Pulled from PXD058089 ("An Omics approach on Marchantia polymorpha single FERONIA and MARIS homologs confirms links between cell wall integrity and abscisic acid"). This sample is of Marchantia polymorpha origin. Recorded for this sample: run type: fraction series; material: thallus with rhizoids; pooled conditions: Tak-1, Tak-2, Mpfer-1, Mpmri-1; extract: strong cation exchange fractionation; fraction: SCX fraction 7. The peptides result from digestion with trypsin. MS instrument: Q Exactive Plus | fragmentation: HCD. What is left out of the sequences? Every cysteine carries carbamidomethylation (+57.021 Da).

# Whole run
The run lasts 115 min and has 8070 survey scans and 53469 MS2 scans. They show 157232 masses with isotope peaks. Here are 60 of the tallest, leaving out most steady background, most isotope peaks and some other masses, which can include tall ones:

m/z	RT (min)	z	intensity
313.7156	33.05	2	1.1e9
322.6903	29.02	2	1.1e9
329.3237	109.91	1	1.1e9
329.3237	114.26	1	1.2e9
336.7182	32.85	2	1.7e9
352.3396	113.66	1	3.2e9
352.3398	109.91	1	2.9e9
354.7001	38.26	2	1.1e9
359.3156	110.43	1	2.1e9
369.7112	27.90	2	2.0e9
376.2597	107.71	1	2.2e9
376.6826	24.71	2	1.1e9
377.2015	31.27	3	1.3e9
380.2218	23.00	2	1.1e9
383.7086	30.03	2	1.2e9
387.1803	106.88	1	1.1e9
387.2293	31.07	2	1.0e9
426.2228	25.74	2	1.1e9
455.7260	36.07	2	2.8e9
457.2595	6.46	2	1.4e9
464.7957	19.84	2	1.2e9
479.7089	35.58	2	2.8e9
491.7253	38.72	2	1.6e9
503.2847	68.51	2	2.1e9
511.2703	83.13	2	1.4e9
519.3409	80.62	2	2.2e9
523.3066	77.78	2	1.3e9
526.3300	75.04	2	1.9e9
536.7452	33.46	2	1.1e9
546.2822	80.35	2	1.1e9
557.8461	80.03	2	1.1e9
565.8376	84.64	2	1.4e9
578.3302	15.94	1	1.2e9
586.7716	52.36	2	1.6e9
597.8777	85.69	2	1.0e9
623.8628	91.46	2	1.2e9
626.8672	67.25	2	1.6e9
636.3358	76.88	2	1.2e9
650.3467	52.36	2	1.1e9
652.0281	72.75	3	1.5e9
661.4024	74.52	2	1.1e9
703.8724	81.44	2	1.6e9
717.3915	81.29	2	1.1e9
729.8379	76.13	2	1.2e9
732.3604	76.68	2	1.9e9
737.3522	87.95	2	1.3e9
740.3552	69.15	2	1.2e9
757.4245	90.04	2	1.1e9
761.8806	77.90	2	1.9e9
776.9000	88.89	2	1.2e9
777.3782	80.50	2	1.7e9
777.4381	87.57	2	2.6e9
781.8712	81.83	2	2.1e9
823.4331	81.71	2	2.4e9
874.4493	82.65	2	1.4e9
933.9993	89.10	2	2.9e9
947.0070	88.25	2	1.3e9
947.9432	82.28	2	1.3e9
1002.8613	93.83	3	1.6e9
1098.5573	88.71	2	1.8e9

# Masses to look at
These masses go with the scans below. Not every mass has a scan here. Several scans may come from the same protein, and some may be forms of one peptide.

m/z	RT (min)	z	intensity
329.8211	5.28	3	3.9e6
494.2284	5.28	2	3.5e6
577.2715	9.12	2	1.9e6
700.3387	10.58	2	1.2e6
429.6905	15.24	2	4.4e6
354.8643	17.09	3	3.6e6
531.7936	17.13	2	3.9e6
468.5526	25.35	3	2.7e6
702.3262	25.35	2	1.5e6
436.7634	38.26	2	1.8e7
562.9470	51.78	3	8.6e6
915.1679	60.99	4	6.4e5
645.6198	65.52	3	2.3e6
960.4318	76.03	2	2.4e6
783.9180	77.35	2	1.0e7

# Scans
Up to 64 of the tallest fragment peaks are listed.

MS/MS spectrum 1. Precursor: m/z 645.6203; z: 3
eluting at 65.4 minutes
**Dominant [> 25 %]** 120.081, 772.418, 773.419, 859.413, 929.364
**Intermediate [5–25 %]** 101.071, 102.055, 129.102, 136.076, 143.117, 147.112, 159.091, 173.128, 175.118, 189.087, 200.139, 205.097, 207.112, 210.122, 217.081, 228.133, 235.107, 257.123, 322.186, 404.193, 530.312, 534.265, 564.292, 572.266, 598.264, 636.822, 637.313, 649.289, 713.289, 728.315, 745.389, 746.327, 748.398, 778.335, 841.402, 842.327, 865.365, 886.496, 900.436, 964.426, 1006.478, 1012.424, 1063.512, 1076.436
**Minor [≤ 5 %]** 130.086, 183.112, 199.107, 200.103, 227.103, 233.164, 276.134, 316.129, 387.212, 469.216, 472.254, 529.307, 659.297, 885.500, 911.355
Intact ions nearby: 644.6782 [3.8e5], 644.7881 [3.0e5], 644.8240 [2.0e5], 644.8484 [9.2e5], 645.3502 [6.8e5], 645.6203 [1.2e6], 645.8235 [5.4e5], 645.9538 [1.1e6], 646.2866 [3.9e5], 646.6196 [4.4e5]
Candidates:
  KQEADSSLFSEDEM(+15.99)FR	very high
Assignments: 101.07 = Imm-Q, 102.06 = Imm-E, 120.08 = b2-H2O^2+, 175.12 = y1, 189.09 = internal SE-CO, 207.11 = internal FS-CO, 217.08 = internal SE, 235.11 = internal FS, 322.19 = y2, 469.22 = y3, 534.27 = y4-CH4SO, 572.27 = b5, 598.26 = y4, 649.29 = y5-CH4SO, 659.30 = b6, 713.29 = y5, 728.32 = b7-H2O, 746.33 = b7, 778.34 = y6-CH4SO, 841.40 = b8-H2O, 842.33 = y6, 859.41 = b8, 865.37 = y7-CH4SO, 911.36 = y7-H2O, 929.36 = y7, 1006.48 = b9, 1076.44 = y8

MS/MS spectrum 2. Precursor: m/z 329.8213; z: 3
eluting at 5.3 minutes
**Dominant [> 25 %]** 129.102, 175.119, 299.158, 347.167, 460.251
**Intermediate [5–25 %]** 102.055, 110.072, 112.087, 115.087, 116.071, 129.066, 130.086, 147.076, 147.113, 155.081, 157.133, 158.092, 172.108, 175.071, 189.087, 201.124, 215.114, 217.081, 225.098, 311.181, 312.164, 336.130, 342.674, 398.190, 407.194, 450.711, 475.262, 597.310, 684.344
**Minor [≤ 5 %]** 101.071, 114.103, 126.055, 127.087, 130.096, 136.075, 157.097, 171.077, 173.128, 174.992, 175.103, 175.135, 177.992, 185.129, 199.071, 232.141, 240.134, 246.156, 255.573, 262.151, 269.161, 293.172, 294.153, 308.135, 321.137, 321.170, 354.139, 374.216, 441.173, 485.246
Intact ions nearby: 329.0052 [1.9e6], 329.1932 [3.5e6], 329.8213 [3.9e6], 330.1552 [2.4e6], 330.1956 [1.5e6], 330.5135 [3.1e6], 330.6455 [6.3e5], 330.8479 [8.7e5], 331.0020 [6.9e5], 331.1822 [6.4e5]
Candidates:
  SSESHIGDR	very high
Assignments: 102.06 = Imm-E, 110.07 = Imm-H, 112.09 = Imm-R-NH3, 147.08 = a2, 158.09 = y1-NH3, 175.07 = b2, 175.12 = y1, 189.09 = internal SE-CO, 199.07 = internal SE-H2O, 217.08 = internal SE, 225.10 = internal SH, 299.16 = y5^2+, 336.13 = internal ESH-H2O, 342.67 = y6^2+, 347.17 = y3, 354.14 = internal ESH, 398.19 = y7-H2O^2+, 407.19 = y7^2+, 441.17 = internal SESH, 450.71 = y8^2+, 460.25 = y4, 597.31 = y5, 684.34 = y6

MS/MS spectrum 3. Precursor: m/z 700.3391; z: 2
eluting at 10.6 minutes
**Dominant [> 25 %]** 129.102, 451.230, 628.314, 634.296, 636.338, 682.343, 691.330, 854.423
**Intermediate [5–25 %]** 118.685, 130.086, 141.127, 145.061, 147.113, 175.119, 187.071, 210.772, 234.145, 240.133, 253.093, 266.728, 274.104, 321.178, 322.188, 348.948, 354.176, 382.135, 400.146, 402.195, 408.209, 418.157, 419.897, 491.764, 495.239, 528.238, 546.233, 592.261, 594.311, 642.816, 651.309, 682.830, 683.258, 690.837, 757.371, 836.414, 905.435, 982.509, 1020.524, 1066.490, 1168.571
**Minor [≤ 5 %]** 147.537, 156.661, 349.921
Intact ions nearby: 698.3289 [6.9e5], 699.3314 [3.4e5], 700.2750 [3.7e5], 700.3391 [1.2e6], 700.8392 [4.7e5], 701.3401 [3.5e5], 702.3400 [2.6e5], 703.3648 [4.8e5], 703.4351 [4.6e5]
Candidates:
  GSSGEKPYVSSSSK	very high
Assignments: 129.10 = y1-H2O, 130.09 = y1-NH3, 145.06 = b2, 147.11 = y1, 187.07 = internal GE, 234.15 = y2, 274.10 = internal SGE, 321.18 = y3, 400.15 = b5-H2O, 402.20 = internal SGEK, 408.21 = y4, 418.16 = b5, 491.76 = y9^2+, 495.24 = y5, 528.24 = b6-H2O, 594.31 = y6, 628.31 = y12^2+, 691.33 = precursor-H2O^2+, 757.37 = y7, 836.41 = y8-H2O, 854.42 = y8, 905.44 = b9, 982.51 = y9, 1168.57 = y11

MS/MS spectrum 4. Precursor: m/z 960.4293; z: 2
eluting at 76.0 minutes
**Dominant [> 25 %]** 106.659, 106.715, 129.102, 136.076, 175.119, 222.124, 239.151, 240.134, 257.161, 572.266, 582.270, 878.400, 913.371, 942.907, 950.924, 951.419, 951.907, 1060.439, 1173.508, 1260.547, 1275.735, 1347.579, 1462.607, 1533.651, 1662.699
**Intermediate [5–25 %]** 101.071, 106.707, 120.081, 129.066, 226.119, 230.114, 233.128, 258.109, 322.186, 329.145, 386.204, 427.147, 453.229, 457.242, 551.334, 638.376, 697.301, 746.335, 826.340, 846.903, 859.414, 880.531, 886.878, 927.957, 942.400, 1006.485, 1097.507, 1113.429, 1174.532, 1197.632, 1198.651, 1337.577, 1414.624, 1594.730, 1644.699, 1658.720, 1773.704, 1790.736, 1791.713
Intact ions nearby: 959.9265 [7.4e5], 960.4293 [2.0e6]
Candidates:
  KQEADSSLFSEDEMFR via the M+1 peak	very high
Assignments: 101.07 = Imm-Q, 120.08 = Imm-F, 175.12 = y1, 230.11 = internal QE-CO, 239.15 = b2-H2O, 240.13 = b2-NH3, 257.16 = b2, 258.11 = internal QE, 322.19 = y2, 329.15 = internal QEA, 386.20 = b3, 453.23 = y3, 457.24 = b4, 572.27 = b5, 582.27 = y4, 697.30 = y5, 746.34 = b7, 826.34 = y6, 859.41 = b8, 886.88 = y15-H2O^2+, 913.37 = y7, 950.92 = precursor-H2O^2+, 951.42 = precursor-NH3^2+, 1006.49 = b9, 1060.44 = y8, 1173.51 = y9, 1260.55 = y10, 1337.58 = b12, 1347.58 = y11, 1462.61 = y12, 1533.65 = y13, 1644.70 = y14-H2O, 1662.70 = y14, 1773.70 = y15-NH3, 1790.74 = y15

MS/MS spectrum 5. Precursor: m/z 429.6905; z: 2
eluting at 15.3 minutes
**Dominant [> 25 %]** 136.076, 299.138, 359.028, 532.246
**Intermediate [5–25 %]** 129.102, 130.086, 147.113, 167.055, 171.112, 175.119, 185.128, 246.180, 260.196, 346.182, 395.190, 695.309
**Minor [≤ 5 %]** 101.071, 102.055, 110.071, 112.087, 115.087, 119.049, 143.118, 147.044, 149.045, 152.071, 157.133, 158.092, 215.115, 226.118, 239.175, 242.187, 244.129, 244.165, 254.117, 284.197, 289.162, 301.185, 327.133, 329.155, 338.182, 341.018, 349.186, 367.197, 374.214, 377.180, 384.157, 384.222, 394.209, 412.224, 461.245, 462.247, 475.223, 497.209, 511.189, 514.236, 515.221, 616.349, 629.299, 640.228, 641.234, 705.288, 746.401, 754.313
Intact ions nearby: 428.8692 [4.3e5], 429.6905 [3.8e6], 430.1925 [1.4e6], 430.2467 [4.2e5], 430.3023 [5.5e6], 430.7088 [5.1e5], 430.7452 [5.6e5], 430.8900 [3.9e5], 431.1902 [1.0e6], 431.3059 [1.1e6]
Candidates:
  YYGEGGGR	very high
Assignments: 102.06 = Imm-E, 112.09 = Imm-R-NH3, 136.08 = Imm-Y, 158.09 = y1-NH3, 175.12 = y1, 215.12 = y2-NH3, 289.16 = y3, 299.14 = a2, 327.13 = b2, 329.16 = y4-NH3, 346.18 = y4, 384.16 = b3, 475.22 = y5, 514.24 = y6-H2O, 515.22 = y6-NH3, 532.25 = y6, 695.31 = y7

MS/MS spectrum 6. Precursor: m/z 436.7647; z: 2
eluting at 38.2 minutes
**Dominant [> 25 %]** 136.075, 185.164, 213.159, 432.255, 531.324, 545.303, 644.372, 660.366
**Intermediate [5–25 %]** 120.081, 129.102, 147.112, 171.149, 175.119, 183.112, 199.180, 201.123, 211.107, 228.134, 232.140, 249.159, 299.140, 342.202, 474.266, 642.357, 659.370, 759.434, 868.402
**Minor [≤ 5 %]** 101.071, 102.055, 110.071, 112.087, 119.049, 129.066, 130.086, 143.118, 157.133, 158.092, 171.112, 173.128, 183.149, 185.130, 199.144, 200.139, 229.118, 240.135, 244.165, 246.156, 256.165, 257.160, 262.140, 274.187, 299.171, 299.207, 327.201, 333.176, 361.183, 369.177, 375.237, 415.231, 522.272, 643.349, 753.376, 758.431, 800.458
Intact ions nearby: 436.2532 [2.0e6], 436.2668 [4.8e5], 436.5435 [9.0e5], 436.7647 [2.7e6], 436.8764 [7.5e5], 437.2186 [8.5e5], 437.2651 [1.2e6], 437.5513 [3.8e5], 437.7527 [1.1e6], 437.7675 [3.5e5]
Candidates:
  LVEVGTVR	very high
Assignments: 102.06 = Imm-E, 112.09 = Imm-R-NH3, 158.09 = y1-NH3, 173.13 = internal TV-CO, 175.12 = y1, 183.11 = internal TV-H2O, 185.16 = a2, 201.12 = internal TV, 211.11 = internal VE-H2O, 213.16 = b2, 229.12 = internal VE, 257.16 = y2-NH3, 274.19 = y2, 342.20 = b3, 375.24 = y3, 415.23 = y4-NH3, 432.26 = y4, 531.32 = y5, 642.36 = y6-H2O, 660.37 = y6, 759.43 = y7

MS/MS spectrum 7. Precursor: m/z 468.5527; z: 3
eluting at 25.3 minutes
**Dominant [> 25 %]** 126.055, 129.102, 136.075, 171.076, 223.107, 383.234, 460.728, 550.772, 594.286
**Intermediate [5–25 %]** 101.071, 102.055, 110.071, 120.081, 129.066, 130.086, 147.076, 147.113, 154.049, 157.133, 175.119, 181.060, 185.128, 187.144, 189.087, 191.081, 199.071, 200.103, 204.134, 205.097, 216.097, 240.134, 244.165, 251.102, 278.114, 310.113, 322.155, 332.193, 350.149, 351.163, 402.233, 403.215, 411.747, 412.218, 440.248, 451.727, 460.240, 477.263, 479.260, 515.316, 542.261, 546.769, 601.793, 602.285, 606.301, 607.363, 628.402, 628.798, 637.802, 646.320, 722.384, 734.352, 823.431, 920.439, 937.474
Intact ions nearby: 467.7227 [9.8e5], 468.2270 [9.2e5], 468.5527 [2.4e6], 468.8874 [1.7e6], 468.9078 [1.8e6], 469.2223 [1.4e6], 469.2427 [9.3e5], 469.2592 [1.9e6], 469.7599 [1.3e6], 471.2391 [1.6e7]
Candidates:
  ESSYNTDKFQGK	very high
Assignments: 101.07 = Imm-Q, 102.06 = a1, 120.08 = Imm-F, 129.10 = y1-H2O, 130.09 = y1-NH3, 136.08 = Imm-Y, 147.11 = y1, 189.09 = a2, 199.07 = b2-H2O, 204.13 = y2, 216.10 = internal NT, 223.11 = internal SY-CO, 240.13 = y4^2+, 251.10 = internal SY, 278.11 = internal YN, 332.19 = y3, 403.22 = y7-H2O^2+, 412.22 = y7^2+, 460.24 = y8-H2O^2+, 460.73 = y8-NH3^2+, 479.26 = y4, 542.26 = y9-NH3^2+, 550.77 = y9^2+, 594.29 = y10^2+, 607.36 = y5, 628.80 = y11-H2O^2+, 637.80 = y11^2+, 722.38 = y6, 823.43 = y7, 920.44 = y8-NH3, 937.47 = y8

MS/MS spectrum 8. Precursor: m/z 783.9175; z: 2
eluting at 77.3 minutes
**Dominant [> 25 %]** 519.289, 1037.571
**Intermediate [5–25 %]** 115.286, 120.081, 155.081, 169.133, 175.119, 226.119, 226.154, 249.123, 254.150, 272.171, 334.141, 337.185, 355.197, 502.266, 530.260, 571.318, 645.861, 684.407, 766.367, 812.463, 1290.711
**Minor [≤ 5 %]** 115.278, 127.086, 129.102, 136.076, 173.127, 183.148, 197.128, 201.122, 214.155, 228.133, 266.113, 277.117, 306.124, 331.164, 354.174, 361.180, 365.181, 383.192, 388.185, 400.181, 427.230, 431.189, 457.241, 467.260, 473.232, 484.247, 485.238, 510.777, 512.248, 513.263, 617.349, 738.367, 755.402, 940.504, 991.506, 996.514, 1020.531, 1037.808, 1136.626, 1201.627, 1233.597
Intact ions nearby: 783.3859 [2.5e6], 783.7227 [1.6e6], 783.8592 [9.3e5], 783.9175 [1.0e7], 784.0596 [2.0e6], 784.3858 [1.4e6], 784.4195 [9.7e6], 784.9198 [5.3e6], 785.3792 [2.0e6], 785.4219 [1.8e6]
Candidates:
  FEGPVPQQLPLGER	very high
Assignments: 120.08 = Imm-F, 127.09 = internal GP-CO, 155.08 = internal GP, 169.13 = internal PV-CO, 175.12 = y1, 197.13 = internal PV, 226.12 = internal PQ, 249.12 = a2, 254.15 = internal GPV, 277.12 = b2, 334.14 = b3, 354.17 = internal PQQ, 361.18 = y3, 383.19 = internal EGPV, 431.19 = b4, 457.24 = y4-NH3, 467.26 = internal PQQL, 502.27 = a5, 510.78 = y9-NH3^2+, 512.25 = b5-H2O, 519.29 = y9^2+, 530.26 = b5, 571.32 = y5, 617.35 = y11^2+, 645.86 = y12^2+, 684.41 = y6, 812.46 = y7, 996.51 = b9, 1037.57 = y9, 1290.71 = y12

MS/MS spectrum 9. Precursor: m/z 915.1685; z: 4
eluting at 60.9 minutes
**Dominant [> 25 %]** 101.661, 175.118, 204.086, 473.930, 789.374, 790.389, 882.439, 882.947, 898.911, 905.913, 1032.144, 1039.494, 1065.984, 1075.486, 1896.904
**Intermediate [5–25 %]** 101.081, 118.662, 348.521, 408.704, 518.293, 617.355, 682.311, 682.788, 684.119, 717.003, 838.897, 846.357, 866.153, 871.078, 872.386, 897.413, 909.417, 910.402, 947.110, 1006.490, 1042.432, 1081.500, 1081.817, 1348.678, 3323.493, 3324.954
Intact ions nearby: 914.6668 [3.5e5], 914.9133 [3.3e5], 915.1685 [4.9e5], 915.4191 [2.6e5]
Candidates: none found

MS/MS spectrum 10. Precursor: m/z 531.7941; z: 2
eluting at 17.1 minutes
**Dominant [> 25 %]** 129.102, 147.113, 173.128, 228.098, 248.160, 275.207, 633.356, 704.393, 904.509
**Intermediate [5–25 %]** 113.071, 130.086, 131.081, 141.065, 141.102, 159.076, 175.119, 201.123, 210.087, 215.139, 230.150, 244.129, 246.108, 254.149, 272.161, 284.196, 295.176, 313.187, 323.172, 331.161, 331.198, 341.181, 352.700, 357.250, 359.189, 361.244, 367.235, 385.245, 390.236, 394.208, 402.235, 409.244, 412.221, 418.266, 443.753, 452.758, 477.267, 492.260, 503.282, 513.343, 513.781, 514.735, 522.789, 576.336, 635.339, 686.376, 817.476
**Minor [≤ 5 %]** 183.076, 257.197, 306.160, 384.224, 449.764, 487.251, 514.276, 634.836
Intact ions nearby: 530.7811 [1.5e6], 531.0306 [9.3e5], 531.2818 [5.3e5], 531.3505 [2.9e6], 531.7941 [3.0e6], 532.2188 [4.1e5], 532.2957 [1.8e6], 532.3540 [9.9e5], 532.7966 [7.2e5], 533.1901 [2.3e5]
Candidates:
  GTSLAGVSDKK	very high
Assignments: 129.10 = y1-H2O, 130.09 = y1-NH3, 131.08 = a2, 141.07 = b2-H2O, 147.11 = y1, 159.08 = b2, 173.13 = internal SL-CO, 201.12 = internal SL, 228.10 = b3-H2O, 244.13 = internal DK, 246.11 = b3, 254.15 = internal SLA-H2O, 257.20 = y2-H2O, 272.16 = internal SLA, 275.21 = y2, 331.16 = internal SDK, 331.20 = a4, 341.18 = b4-H2O, 352.70 = y7^2+, 359.19 = b4, 390.24 = y3, 409.24 = y8^2+, 412.22 = b5-H2O, 443.75 = y9-H2O^2+, 452.76 = y9^2+, 477.27 = y4, 487.25 = b6, 503.28 = y10^2+, 522.79 = precursor-H2O^2+, 576.34 = y5, 633.36 = y6, 686.38 = y7-H2O, 704.39 = y7, 817.48 = y8, 904.51 = y9

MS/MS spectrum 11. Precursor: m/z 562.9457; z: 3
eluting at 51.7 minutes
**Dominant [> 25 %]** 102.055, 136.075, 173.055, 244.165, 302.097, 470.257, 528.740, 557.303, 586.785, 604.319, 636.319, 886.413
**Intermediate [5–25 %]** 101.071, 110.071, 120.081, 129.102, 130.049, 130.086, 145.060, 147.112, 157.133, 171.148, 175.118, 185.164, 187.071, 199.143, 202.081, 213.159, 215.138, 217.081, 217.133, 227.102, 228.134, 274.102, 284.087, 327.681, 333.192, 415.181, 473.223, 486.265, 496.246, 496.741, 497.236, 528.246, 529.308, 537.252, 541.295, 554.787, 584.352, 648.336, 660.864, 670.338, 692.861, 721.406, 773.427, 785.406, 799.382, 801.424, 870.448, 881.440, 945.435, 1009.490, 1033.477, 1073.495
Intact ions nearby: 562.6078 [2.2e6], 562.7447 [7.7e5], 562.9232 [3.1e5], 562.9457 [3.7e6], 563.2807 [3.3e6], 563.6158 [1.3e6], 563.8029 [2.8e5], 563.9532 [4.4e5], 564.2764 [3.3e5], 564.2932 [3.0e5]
Candidates:
  RLESAPFSEEAPEPK	high
Assignments: 102.06 = Imm-E, 120.08 = Imm-F, 129.10 = y1-H2O, 130.09 = y1-NH3, 147.11 = y1, 244.17 = y2, 327.68 = b6^2+, 470.26 = y4, 473.22 = y13^3+, 486.27 = b4, 529.31 = a5, 541.30 = y5, 557.30 = b5, 670.34 = y6, 773.43 = a7, 799.38 = y7, 801.42 = b7, 870.45 = b8-H2O, 886.41 = y8, 1033.48 = y9

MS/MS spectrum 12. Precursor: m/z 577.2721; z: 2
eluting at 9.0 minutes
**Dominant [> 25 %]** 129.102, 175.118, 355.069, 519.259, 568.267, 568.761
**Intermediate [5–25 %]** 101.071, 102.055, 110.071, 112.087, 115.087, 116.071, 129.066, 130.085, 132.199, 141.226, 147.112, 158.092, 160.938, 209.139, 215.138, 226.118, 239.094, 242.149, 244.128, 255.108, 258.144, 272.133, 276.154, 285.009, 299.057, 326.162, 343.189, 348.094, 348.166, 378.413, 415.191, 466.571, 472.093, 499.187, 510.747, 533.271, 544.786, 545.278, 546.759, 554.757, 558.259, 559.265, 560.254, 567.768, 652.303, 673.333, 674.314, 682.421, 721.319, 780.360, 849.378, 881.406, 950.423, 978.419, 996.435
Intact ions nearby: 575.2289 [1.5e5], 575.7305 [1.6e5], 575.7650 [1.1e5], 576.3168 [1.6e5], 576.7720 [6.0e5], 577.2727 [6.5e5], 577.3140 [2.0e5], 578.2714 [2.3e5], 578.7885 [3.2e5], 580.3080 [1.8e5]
Candidates:
  DRTQGYQER via the M+1 peak	very high
Assignments: 101.07 = Imm-Q, 102.06 = Imm-E, 112.09 = Imm-R-NH3, 158.09 = y1-NH3, 175.12 = y1, 255.11 = b2-NH3, 272.13 = b2, 415.19 = y3-NH3, 510.75 = y8-NH3^2+, 519.26 = y8^2+, 558.26 = b5, 559.27 = b5 isotope, 567.77 = precursor-H2O^2+, 568.27 = precursor-H2O^2+ isotope, 652.30 = y5, 721.32 = b6, 780.36 = y6, 849.38 = b7, 881.41 = y7, 950.42 = a8, 978.42 = b8

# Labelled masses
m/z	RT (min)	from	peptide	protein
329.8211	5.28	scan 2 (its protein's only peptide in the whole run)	SSESHIGDR	Pectate lyase (A0A176WT29) (rests on one peptide)
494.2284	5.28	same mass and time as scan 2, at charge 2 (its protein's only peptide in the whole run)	SSESHIGDR	Pectate lyase (A0A176WT29) (rests on one peptide)
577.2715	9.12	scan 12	DRTQGYQER via the M+1 peak	BAT2 N-terminal domain-containing protein (A0A176VQG3)
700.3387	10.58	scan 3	GSSGEKPYVSSSSK	BAT2 N-terminal domain-containing protein (A0A176VQG3)
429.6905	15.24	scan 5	YYGEGGGR	BAT2 N-terminal domain-containing protein (A0A176VQG3)
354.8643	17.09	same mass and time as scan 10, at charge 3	GTSLAGVSDKK	BAT2 N-terminal domain-containing protein (A0A176VQG3)
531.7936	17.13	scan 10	GTSLAGVSDKK	BAT2 N-terminal domain-containing protein (A0A176VQG3)
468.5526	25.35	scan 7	ESSYNTDKFQGK	BAT2 N-terminal domain-containing protein (A0A176VQG3)
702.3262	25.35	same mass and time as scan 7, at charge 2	ESSYNTDKFQGK	BAT2 N-terminal domain-containing protein (A0A176VQG3)
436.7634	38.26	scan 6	LVEVGTVR	NADP-dependent oxidoreductase domain-containing protein (A0AAF6AKS8)
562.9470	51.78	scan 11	RLESAPFSEEAPEPK	NADP-dependent oxidoreductase domain-containing protein (A0AAF6AKS8)
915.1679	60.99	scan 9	unknown	-
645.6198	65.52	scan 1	KQEADSSLFSEDEM(+15.99)FR	BAT2 N-terminal domain-containing protein (A0A176VQG3)
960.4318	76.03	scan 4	KQEADSSLFSEDEMFR via the M+1 peak	BAT2 N-terminal domain-containing protein (A0A176VQG3)
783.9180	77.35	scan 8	FEGPVPQQLPLGER	BAT2 N-terminal domain-containing protein (A0A176VQG3)

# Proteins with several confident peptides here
- Scans 1, 3, 4, 5, 7, 8, 10 and 12: 7 peptides of BAT2 N-terminal domain-containing protein (AXG93_4291s1000, A0A176VQG3). These scans cover residues 878-893, 1059-1067, 1234-1245, 1896-1903, 2033-2043, 2177-2190 and 2871-2884 of its 2921 residues.
- Scans 6 and 11: 2 peptides of NADP-dependent oxidoreductase domain-containing protein (Mp_1g02640, A0AAF6AKS8). These scans cover residues 147-154 and 216-230 of its 345 residues.